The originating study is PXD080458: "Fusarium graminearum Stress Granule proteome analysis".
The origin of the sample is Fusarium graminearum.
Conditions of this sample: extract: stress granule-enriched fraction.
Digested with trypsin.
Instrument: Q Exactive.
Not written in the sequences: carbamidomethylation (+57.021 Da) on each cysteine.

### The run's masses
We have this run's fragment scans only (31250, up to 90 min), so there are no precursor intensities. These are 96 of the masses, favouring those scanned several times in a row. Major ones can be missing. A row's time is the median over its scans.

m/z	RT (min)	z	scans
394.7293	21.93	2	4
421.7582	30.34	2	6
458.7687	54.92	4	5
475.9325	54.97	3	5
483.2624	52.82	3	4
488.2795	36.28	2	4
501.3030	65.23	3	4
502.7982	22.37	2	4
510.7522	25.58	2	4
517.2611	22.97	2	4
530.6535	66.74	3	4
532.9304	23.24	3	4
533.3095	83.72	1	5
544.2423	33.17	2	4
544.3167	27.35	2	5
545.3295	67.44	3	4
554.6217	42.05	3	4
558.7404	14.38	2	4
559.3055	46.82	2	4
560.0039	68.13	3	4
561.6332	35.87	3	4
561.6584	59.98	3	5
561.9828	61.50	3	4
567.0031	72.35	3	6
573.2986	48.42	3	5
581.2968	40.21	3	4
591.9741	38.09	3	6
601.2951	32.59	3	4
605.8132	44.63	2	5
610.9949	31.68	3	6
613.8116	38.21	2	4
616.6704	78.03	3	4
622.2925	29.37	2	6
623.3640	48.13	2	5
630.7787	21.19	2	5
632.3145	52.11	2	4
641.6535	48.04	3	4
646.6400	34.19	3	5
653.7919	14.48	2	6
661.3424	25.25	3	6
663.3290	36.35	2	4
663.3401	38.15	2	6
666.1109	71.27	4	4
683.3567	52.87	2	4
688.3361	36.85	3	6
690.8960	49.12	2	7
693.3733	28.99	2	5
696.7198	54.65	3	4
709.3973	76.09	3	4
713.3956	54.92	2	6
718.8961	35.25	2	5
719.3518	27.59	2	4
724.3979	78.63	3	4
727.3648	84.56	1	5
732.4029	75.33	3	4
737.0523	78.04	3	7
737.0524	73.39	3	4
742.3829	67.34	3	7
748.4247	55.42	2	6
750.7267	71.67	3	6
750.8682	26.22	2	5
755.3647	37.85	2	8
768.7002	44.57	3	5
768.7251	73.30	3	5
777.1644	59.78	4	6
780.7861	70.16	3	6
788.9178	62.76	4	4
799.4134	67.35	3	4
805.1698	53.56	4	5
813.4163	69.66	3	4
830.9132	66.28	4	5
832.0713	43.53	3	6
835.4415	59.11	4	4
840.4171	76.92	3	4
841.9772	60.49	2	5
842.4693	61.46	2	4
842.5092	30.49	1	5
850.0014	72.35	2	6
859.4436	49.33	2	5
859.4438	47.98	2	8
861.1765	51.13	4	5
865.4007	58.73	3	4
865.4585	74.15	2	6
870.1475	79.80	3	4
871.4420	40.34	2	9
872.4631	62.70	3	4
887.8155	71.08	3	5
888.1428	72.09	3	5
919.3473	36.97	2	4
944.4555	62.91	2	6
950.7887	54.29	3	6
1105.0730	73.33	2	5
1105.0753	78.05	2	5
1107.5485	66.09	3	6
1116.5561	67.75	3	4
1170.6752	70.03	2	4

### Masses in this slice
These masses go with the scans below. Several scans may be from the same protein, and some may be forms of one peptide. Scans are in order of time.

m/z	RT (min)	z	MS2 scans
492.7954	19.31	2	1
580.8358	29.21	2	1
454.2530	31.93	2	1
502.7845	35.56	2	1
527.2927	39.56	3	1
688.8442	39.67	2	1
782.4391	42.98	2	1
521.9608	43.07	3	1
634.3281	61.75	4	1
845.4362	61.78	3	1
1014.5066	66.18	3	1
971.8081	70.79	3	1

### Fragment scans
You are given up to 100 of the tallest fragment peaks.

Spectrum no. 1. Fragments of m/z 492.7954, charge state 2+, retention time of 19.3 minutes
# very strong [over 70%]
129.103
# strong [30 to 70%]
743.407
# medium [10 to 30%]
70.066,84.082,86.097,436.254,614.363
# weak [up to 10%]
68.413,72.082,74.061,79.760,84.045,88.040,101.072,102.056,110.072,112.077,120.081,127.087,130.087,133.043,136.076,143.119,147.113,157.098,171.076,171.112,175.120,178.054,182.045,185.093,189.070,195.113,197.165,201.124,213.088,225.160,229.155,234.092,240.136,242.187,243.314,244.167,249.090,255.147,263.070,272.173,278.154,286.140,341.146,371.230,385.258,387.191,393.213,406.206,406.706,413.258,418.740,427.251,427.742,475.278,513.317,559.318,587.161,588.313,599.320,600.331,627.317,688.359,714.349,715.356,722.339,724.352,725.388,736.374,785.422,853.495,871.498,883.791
Fragment ions:
y1 175.120
y2 272.173
y3 385.258
y4 513.317
y5 614.363
y6 743.407
y7 871.498
y7(2+) 436.254
b2 242.187
b3 371.230
b5 600.331
y2-NH3 255.147
y7-H2O 853.495
y7-H2O(2+) 427.251
y7-NH3(2+) 427.742
b2-NH3 225.160
immonium P 70.066
immonium T 74.061
immonium E-H2O 84.045
immonium K-NH3 84.082
immonium L/I 86.097
immonium Q 101.072
immonium E 102.056
Assignment: LKETQLPR (very high)
Source protein: DNA-directed RNA polymerases I, II, and III subunit RPABC1 (FUG_LOCUS462798, A0A2H3G3N8, Gibberella zeae)

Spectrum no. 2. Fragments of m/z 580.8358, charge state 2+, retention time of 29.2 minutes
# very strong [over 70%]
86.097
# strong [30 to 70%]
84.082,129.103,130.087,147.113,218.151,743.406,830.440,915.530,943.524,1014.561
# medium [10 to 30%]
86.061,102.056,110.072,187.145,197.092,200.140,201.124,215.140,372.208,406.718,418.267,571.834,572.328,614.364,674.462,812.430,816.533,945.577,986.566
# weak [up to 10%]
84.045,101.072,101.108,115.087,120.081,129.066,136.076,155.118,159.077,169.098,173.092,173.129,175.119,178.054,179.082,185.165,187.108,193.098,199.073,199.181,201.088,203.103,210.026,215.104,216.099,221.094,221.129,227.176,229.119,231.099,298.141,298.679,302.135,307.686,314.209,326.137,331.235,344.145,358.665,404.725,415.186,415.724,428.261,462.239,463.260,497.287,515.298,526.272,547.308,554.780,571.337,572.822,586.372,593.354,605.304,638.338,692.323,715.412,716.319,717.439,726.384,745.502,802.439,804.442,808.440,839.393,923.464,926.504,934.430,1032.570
Fragment ions:
y1 147.113
y2 218.151
y3 331.235
y4 418.267
y5 547.308
y8 804.442
b4 428.261
b5 515.298
b6 614.364
b6(2+) 307.686
b7 743.406
b7(2+) 372.208
b8 830.440
b8(2+) 415.724
b9 943.524
b10 1014.561
y1-H2O 129.103
y1-NH3 130.087
y2-H2O 200.140
y2-NH3 201.124
y3-NH3 314.209
b5-H2O 497.287
b6-H2O(2+) 298.679
b7-NH3 726.384
b8-H2O 812.430
b8-H2O(2+) 406.718
b9-NH3 926.504
b9-H2O(2+) 463.260
a6 586.372
a7 715.412
a8 802.439
a9 915.530
a10 986.566
p-H2O(2+) 571.834
p-NH3(2+) 572.328
internal AS 159.077
internal SV-H2O 169.098
internal SV 187.108
internal VE 229.119
immonium E-H2O 84.045
immonium K-NH3 84.082
immonium L/I 86.097
immonium K 101.108
immonium E 102.056
Assignment: RSLASVESLAK (very high)
Source protein: DNA-directed RNA polymerases I, II, and III subunit RPABC1 (FUG_LOCUS462798, A0A2H3G3N8, Gibberella zeae)

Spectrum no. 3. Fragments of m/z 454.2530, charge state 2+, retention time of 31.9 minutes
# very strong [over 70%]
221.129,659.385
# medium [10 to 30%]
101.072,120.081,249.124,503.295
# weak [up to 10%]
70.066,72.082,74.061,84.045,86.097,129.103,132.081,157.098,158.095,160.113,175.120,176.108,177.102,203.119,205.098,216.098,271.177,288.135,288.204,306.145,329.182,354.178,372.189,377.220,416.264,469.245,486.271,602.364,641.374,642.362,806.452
Fragment ions:
y1 175.120
y2 288.204
y3 416.264
y4 503.295
y5 602.364
y6 659.385
y7 806.452
b2 249.124
b3 306.145
y1-NH3 158.095
y2-NH3 271.177
y4-NH3 486.271
y6-H2O 641.374
y6-NH3 642.362
b3-H2O 288.135
a1 74.061
a2 221.129
internal GV-CO 129.103
internal GV 157.098
internal FG-CO 177.102
internal FG 205.098
internal SQ 216.098
internal SQI 329.182
internal GVSQ 372.189
immonium V 72.082
immonium Q-NH3 84.045
immonium L/I 86.097
immonium Q 101.072
immonium F 120.081
Assignment: TFGVSQIR (very high)
Source protein: DNA-directed RNA polymerases I, II, and III subunit RPABC1 (FUG_LOCUS462798, A0A2H3G3N8, Gibberella zeae)

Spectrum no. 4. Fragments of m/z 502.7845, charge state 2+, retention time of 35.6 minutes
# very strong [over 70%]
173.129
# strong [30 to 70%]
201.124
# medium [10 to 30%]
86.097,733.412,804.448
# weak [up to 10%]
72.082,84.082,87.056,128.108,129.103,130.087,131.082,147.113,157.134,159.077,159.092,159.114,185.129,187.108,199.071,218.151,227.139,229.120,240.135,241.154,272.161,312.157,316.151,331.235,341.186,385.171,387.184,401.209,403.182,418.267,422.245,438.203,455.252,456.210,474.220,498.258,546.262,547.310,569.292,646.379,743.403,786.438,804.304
Against scan 2, the neutral mass is about 156.10 Da lighter. Recurring here: that scan's y1, y2, y3, y4, y5 and y8. Shifted by that mass: that scan's b4 to 272.161 (b3 here).
Fragment ions:
y1 147.113
y2 218.151
y3 331.235
y4 418.267
y5 547.310
y6 646.379
y7 733.412
y8 804.448
b2 201.124
b3 272.161
y1-H2O 129.103
y1-NH3 130.087
y8-H2O 786.438
b4-H2O 341.186
b6-H2O 569.292
a2 173.129
internal AS-CO 131.082
internal LA-CO 157.134
internal AS 159.077
internal SV-CO 159.114
internal LA 185.129
internal SV 187.108
internal VE 229.120
internal SVE 316.151
internal SVES 403.182
immonium V 72.082
immonium K-NH3 84.082
immonium L/I 86.097
Assignment: SLASVESLAK (very high)
Source protein: DNA-directed RNA polymerases I, II, and III subunit RPABC1 (FUG_LOCUS462798, A0A2H3G3N8, Gibberella zeae)

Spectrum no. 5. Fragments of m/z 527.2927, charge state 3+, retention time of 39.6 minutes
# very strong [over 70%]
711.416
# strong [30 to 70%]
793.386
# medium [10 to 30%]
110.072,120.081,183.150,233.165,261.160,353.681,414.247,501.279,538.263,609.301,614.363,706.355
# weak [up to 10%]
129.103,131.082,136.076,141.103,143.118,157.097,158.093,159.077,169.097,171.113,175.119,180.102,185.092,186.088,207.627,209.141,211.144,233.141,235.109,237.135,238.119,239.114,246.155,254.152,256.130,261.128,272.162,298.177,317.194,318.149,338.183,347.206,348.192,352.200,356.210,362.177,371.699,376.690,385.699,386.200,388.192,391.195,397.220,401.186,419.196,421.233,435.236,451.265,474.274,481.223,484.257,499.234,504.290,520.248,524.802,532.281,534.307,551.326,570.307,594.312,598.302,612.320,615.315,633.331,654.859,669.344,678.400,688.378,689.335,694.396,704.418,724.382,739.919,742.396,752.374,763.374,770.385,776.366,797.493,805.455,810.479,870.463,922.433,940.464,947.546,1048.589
Fragment ions:
y1 175.119
y2 246.155
y3 317.194
y4 414.247
y4(2+) 207.627
y5 501.279
y6 614.363
y7 711.416
y7(2+) 356.210
y8 810.479
y9 947.546
y9(2+) 474.274
y10 1048.589
y10(2+) 524.802
y12(2+) 654.859
y14(2+) 739.919
b2 159.077
b3 272.162
b4 419.196
b5 532.281
b6 633.331
b7 770.385
b7(2+) 385.699
b8(2+) 435.236
y1-NH3 158.093
y4-NH3 397.220
y5-NH3 484.257
y7-NH3 694.396
y7-H2O(2+) 347.206
b3-H2O 254.152
b4-H2O 401.186
b6-H2O 615.315
b7-H2O 752.374
b7-H2O(2+) 376.690
b8-CH4SO 805.455
a2 131.082
a5 504.290
a7 742.396
internal PA-CO 141.103
internal GI-CO 143.118
internal SP-CO 157.097
internal PA 169.097
internal GI 171.113
internal PL-CO 183.150
internal SP 185.092
internal HV-CO 209.141
internal PL 211.144
internal HV 237.135
internal SPA-H2O 238.119
internal TH 239.114
internal SPA 256.130
internal IM[Oxidation] 261.128
internal PLS 298.177
internal GIM[Oxidation] 318.149
internal THV 338.183
internal ITH 352.200
internal M[Oxidation]IT 362.177
internal ITHV 451.265
internal M[Oxidation]ITH 499.234
immonium H 110.072
Assignment: TGIM[Oxidation]ITHVPLSPAAR (very high)
Source protein: DNA-directed RNA polymerases I, II, and III subunit RPABC1 (FUG_LOCUS462798, A0A2H3G3N8, Gibberella zeae)

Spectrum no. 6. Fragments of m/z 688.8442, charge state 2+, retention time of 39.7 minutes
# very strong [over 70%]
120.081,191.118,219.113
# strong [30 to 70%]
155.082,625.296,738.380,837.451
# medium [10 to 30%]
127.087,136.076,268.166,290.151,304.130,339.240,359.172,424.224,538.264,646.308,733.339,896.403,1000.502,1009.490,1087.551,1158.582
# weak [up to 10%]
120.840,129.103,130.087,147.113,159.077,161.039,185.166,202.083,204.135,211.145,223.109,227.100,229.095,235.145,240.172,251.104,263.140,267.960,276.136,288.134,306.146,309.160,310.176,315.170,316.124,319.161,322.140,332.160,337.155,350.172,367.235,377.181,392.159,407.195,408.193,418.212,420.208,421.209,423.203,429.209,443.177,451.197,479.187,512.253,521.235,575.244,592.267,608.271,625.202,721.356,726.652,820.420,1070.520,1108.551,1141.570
Fragment ions:
y1 147.113
y2 310.176
y3 424.224
y4 538.264
y5 625.296
y6 738.380
y7 837.451
y8 1000.502
y9 1087.551
y10 1158.582
b2 219.113
b3 290.151
b4 377.181
y1-H2O 129.103
y1-NH3 130.087
y3-NH3 407.195
y4-NH3 521.235
y5-NH3 608.271
y6-NH3 721.356
y7-NH3 820.420
y9-NH3 1070.520
y10-NH3 1141.570
b4-H2O 359.172
a2 191.118
internal AS 159.077
internal SN 202.083
internal SY-CO 223.109
internal NN 229.095
internal YV-CO 235.145
internal SY 251.104
internal YV 263.140
internal FAS-H2O 288.134
internal ASY-H2O 304.130
internal FAS 306.146
internal ISN 315.170
internal SNN 316.124
internal ASY 322.140
internal SYV-H2O 332.160
internal SYV 350.172
internal NNY 392.159
internal ASYV 421.209
internal ISNN 429.209
internal SNNY 479.187
immonium F 120.081
immonium Y 136.076
Assignment: AFASYVISNNYK (very high)
Source protein: DNA-directed RNA polymerases I, II, and III subunit RPABC1 (FUG_LOCUS462798, A0A2H3G3N8, Gibberella zeae)
Probable co-eluting peptide: GPLVIYSPETDGK/2 at m/z 688.36, with b2 155.082, y2 204.135, b3 268.166, y3 319.161, b4 367.235, y4 420.208, y6 646.308, y7 733.339, y8 896.403, y9 1009.490, y10 1108.551

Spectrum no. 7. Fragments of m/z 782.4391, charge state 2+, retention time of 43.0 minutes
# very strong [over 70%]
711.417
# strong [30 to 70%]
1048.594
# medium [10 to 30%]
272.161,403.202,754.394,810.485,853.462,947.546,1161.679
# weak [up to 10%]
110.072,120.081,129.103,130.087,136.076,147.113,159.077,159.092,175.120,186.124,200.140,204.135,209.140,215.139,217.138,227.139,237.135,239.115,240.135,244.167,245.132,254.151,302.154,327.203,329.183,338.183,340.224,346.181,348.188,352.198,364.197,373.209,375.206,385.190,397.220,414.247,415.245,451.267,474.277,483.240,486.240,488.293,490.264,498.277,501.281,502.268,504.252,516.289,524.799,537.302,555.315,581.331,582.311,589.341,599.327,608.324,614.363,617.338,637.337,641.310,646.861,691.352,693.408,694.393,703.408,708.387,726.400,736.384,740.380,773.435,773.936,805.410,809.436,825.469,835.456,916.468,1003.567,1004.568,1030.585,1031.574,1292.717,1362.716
Against scan 5, the neutral mass is about 15.99 Da lighter. The peaks in common include that scan's y5, y6, y7, y8, y9, y9(2+), y10 and y10(2+). Moved by the same mass, divided by the ion's charge: scan 5's b4 to 403.202, b5 to 516.289, b6 to 617.338, b7 to 754.394, y12(2+) to 646.861.
Fragment ions:
y1 175.120
y4 414.247
y5 501.281
y6 614.363
y7 711.417
y8 810.485
y9 947.546
y9(2+) 474.277
y10 1048.594
y10(2+) 524.799
y11 1161.679
y12 1292.717
y12(2+) 646.861
y13(2+) 703.408
b2 159.077
b3 272.161
b4 403.202
b5 516.289
b6 617.338
b7 754.394
b8 853.462
y4-NH3 397.220
y7-H2O 693.408
y7-NH3 694.393
y10-H2O 1030.585
y10-NH3 1031.574
b3-H2O 254.151
b4-H2O 385.190
b5-H2O 498.277
b6-H2O 599.327
b7-H2O 736.384
b8-H2O 835.456
a3 244.167
a4 375.206
a5 488.293
a6 589.341
a7 726.400
a8 825.469
p-H2O(2+) 773.435
internal HV-CO 209.140
internal IT 215.139
internal IM-CO 217.138
internal HV 237.135
internal TH 239.115
internal PAA 240.135
internal IM 245.132
internal GIM 302.154
internal THV 338.183
internal MIT 346.181
internal ITH 352.198
internal ITHV 451.267
internal MITH 483.240
internal PLSPAA 537.302
immonium H 110.072
p-H2O(2+)+i 773.936
Assignment: TGIMITHVPLSPAAR (very high)
Source protein: DNA-directed RNA polymerases I, II, and III subunit RPABC1 (FUG_LOCUS462798, A0A2H3G3N8, Gibberella zeae)

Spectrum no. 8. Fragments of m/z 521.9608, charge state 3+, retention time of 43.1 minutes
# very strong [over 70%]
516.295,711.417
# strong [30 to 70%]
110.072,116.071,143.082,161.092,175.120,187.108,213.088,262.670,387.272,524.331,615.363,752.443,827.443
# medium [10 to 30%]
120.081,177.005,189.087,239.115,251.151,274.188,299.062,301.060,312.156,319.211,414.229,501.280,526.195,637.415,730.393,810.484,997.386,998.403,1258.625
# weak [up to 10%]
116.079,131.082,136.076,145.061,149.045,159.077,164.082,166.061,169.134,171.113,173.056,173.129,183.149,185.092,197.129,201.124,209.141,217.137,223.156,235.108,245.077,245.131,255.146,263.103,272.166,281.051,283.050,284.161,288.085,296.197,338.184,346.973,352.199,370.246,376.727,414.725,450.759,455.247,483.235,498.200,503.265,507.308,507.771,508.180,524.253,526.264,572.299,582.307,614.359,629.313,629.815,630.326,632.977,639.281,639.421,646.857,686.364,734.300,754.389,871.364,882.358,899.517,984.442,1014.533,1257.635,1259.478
Same neutral mass as scan 7, at another charge and at about the same time. The peaks in common include that scan's b5, b7, y1, y5, y6, y7, y8 and y12(2+).
Fragment ions:
y1 175.120
y5 501.280
y6 614.359
y7 711.417
y8 810.484
y12(2+) 646.857
b2 159.077
b3 272.166
b5 516.295
b7 754.389
b14-H2O(2+) 686.364
a2 131.082
internal THV 338.184
internal ITH 352.199
immonium H 110.072
Assignment: TGIMITHVPLSPAAR (very high)
Source protein: DNA-directed RNA polymerases I, II, and III subunit RPABC1 (FUG_LOCUS462798, A0A2H3G3N8, Gibberella zeae)

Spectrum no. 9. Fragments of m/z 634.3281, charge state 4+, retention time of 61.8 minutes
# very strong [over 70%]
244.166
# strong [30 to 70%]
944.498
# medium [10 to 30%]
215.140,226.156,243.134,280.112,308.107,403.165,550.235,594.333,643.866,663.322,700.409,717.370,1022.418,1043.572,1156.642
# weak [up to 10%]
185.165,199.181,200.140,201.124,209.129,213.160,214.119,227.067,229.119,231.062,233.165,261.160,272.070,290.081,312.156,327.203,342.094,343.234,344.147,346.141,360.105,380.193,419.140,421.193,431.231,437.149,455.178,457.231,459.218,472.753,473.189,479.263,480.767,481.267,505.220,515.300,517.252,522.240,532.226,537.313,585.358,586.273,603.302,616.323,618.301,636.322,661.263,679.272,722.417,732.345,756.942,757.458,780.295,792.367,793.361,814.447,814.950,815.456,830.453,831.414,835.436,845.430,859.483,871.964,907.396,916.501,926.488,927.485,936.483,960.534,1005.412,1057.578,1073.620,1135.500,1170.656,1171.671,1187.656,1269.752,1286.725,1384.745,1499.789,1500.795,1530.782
Fragment ions:
y2 244.166
y3 343.234
y5 585.358
y6 722.417
y7 859.483
y8 960.534
y8(2+) 480.767
y9 1073.620
y9(2+) 537.313
y10 1187.656
y10(2+) 594.333
y11 1286.725
y11(2+) 643.866
y12(2+) 700.409
y13(2+) 756.942
y15(2+) 871.964
b2 243.134
b3 403.165
b4 550.235
b5 663.322
b6 792.367
b7 907.396
b8 1022.418
b9 1135.500
y2-H2O 226.156
y16-H2O(2+) 927.485
y18-H2O(2+) 1057.578
b4-H2O 532.226
a2 215.140
a4 522.240
internal LV-CO 185.165
internal DL-CO 201.124
internal LV 213.160
internal VN 214.119
internal DL 229.119
internal DD 231.062
internal FL-CO 233.165
internal FL 261.160
internal EC-H2O 272.070
internal CF-CO 280.112
internal EC 290.081
internal CF 308.107
internal LVN 327.203
internal EDD-H2O 342.094
internal DDL 344.147
internal EDD 360.105
internal HEL 380.193
internal ECF-H2O 419.140
internal CFL 421.193
internal ECF 437.149
internal DDLL 457.231
internal LEDD 473.189
internal HELV 479.263
internal THHE 505.220
internal HHEL 517.252
y8(2+)+i 481.267
Assignment: IECFLEDDLLVNITHHELVPK (very high)
Source protein: DNA-directed RNA polymerases I, II, and III subunit RPABC1 (FUG_LOCUS462798, A0A2H3G3N8, Gibberella zeae)

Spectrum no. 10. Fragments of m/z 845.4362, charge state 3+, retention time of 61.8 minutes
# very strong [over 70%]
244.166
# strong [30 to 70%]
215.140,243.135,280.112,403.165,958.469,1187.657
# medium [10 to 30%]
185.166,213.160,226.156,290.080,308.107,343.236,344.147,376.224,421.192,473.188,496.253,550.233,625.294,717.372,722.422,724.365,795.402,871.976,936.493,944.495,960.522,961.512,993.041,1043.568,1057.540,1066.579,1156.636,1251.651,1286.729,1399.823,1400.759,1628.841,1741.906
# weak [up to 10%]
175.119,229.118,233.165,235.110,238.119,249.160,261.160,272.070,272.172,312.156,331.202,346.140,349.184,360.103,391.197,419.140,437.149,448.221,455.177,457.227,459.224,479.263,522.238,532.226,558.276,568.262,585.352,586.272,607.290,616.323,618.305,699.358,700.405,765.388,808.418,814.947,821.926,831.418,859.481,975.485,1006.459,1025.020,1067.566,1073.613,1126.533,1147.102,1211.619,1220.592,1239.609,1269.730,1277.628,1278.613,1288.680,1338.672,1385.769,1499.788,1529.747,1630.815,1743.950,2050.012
Same neutral mass as scan 9, at another charge and at about the same time. The peaks in common include scan 9's y6, y7, y8, y9, y10, y11, y12(2+) and y15(2+).
Fragment ions:
y2 244.166
y3 343.236
y5 585.352
y6 722.422
y7 859.481
y8 960.522
y9 1073.613
y10 1187.657
y11 1286.729
y12 1399.823
y12(2+) 700.405
y15(2+) 871.976
y16(2+) 936.493
y17(2+) 993.041
y18(2+) 1066.579
b2 243.135
b3 403.165
b4 550.233
b16(2+) 975.485
y2-H2O 226.156
b4-H2O 532.226
a2 215.140
a4 522.238
internal DDL 344.147
internal EDD 360.103
internal ECF-H2O 419.140
internal CFL 421.192
internal ECF 437.149
internal LEDD 473.188
internal HELV 479.263
Assignment: IECFLEDDLLVNITHHELVPK (very high)
Source protein: DNA-directed RNA polymerases I, II, and III subunit RPABC1 (FUG_LOCUS462798, A0A2H3G3N8, Gibberella zeae)

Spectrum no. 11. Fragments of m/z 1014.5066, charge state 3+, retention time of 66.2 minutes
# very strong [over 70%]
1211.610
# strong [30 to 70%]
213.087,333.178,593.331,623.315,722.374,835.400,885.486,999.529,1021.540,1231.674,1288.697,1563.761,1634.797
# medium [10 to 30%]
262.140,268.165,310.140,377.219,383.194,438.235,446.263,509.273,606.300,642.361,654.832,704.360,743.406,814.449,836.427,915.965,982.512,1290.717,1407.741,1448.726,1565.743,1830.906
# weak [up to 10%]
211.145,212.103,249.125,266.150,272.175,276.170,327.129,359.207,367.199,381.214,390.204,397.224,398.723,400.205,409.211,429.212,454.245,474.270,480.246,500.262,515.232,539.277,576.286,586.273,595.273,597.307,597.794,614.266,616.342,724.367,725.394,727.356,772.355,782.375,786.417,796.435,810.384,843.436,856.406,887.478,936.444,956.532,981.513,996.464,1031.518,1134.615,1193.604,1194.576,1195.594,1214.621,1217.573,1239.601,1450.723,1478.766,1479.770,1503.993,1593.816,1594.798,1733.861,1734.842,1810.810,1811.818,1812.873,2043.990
Fragment ions:
y2 262.140
y3 333.178
y4 446.263
y5 593.331
y6 722.374
y8 1021.540
y9 1134.615
y10 1231.674
y10(2+) 616.342
y11 1288.697
y12 1448.726
y13 1563.761
y13(2+) 782.375
y14 1634.797
y15 1733.861
y16 1830.906
y16(2+) 915.965
b2 276.170
b3 377.219
b4 474.270
b6 642.361
b7 743.406
b8 814.449
b9 885.486
b10 999.529
b10(2+) 500.262
b12 1211.610
b12(2+) 606.300
b13(2+) 654.832
b14 1407.741
b14(2+) 704.360
b15 1478.766
b16 1593.816
b3-H2O 359.207
b7-H2O 725.394
b8-H2O 796.435
b8-H2O(2+) 398.723
b10-H2O 981.513
b10-NH3 982.512
b12-H2O 1193.604
b12-NH3 1194.576
b12-H2O(2+) 597.307
b12-NH3(2+) 597.794
internal PI 211.145
internal NP 212.103
internal PD 213.087
internal FT 249.125
internal PPA 266.150
internal PVA 268.165
internal PDP 310.140
internal NPD 327.129
internal TPPA 367.199
internal DPVA 383.194
internal IEF 390.204
internal PIW 397.224
internal PDPV 409.211
internal WIE 429.212
internal PPATA 438.235
internal GPIW 454.245
internal PDPVA 480.246
internal PPATAA 509.273
internal WIEF 576.286
internal PDPVAD 595.273
internal PIWIEF 786.417
b15+i 1479.770
Assignment: KFTPPATAANPDPVADCGPIWIEFLADK (very high)
Source protein: DNA-directed RNA polymerases I, II, and III subunit RPABC1 (FUG_LOCUS462798, A0A2H3G3N8, Gibberella zeae)

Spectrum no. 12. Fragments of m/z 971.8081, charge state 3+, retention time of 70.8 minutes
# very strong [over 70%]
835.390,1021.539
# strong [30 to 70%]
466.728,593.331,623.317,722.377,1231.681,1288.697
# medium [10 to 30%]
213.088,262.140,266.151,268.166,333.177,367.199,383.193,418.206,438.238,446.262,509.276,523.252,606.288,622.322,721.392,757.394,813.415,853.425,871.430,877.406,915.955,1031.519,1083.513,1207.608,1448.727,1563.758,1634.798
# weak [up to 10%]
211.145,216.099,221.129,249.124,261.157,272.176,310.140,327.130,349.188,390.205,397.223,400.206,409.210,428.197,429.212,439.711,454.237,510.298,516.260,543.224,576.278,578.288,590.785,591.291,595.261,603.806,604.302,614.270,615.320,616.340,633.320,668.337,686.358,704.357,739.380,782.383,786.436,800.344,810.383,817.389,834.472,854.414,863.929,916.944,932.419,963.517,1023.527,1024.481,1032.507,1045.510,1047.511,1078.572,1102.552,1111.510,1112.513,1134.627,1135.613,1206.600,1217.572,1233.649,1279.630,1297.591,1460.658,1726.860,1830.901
Against scan 11, the neutral mass is about 128.10 Da lighter. The peaks in common include scan 11's y10(2+), y11, y12, y13, y13(2+), y14, y16 and y16(2+). Shifted by that mass: scan 11's b3 to 249.124 (b2 here), b7 to 615.320 (b6 here), b8 to 686.358 (b7 here), b9 to 757.394 (b8 here), b10 to 871.430 (b9 here).
Fragment ions:
y2 262.140
y3 333.177
y4 446.262
y5 593.331
y6 722.377
y8 1021.539
y9 1134.627
y10 1231.681
y10(2+) 616.340
y11 1288.697
y12 1448.727
y13 1563.758
y13(2+) 782.383
y14 1634.798
y16 1830.901
y16(2+) 915.955
b2 249.124
b6 615.320
b7 686.358
b8 757.394
b9 871.430
b11 1083.513
b13 1279.630
y6-H2O 704.357
b7-H2O 668.337
b8-H2O 739.380
b9-H2O 853.425
b9-NH3 854.414
a2 221.129
internal PI 211.145
internal PPA 266.151
internal PVA 268.166
internal PDP 310.140
internal TPPA 367.199
internal DPVA 383.193
internal IEF 390.205
internal PIW 397.223
internal PDPV 409.210
internal CGPI 428.197
internal WIE 429.212
internal PPATA 438.238
internal PPATAA 509.276
internal PVADC 543.224
Assignment: FTPPATAANPDPVADCGPIWIEFLADK (very high)
Source protein: DNA-directed RNA polymerases I, II, and III subunit RPABC1 (FUG_LOCUS462798, A0A2H3G3N8, Gibberella zeae)
Probable co-eluting peptide: DPNPVVVLENELMYGQSFPM[Oxidation]SEAAQK/3 at m/z 970.46, with b2 213.088, b3 327.130, b5 523.252, b6 622.322, y6 633.320, b7 721.392, b8 834.472, y8 877.406, b9 963.517, y9 1024.481, y10 1111.510, b11 1206.600

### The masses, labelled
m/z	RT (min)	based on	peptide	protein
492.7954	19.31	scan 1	LKETQLPR	DNA-directed RNA polymerases I, II, and III subunit RPABC1 (A0A2H3G3N8)
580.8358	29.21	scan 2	RSLASVESLAK	DNA-directed RNA polymerases I, II, and III subunit RPABC1 (A0A2H3G3N8)
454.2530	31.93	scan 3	TFGVSQIR	DNA-directed RNA polymerases I, II, and III subunit RPABC1 (A0A2H3G3N8)
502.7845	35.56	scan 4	SLASVESLAK	DNA-directed RNA polymerases I, II, and III subunit RPABC1 (A0A2H3G3N8)
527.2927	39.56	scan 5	TGIM[Oxidation]ITHVPLSPAAR	DNA-directed RNA polymerases I, II, and III subunit RPABC1 (A0A2H3G3N8)
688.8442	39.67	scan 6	AFASYVISNNYK	DNA-directed RNA polymerases I, II, and III subunit RPABC1 (A0A2H3G3N8)
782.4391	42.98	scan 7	TGIMITHVPLSPAAR	DNA-directed RNA polymerases I, II, and III subunit RPABC1 (A0A2H3G3N8)
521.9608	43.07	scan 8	TGIMITHVPLSPAAR	DNA-directed RNA polymerases I, II, and III subunit RPABC1 (A0A2H3G3N8)
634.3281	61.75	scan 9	IECFLEDDLLVNITHHELVPK	DNA-directed RNA polymerases I, II, and III subunit RPABC1 (A0A2H3G3N8)
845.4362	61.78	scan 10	IECFLEDDLLVNITHHELVPK	DNA-directed RNA polymerases I, II, and III subunit RPABC1 (A0A2H3G3N8)
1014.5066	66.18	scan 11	KFTPPATAANPDPVADCGPIWIEFLADK	DNA-directed RNA polymerases I, II, and III subunit RPABC1 (A0A2H3G3N8)
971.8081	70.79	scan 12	FTPPATAANPDPVADCGPIWIEFLADK	DNA-directed RNA polymerases I, II, and III subunit RPABC1 (A0A2H3G3N8)

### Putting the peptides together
- Scans 1, 2, 3, 4, 5, 6, 7, 8, 9, 10, 11 and 12: 9 peptides of DNA-directed RNA polymerases I, II, and III subunit RPABC1 (FUG_LOCUS462798, A0A2H3G3N8, Gibberella zeae). These scans cover residues 77-171 and 189-196 of its 234 residues.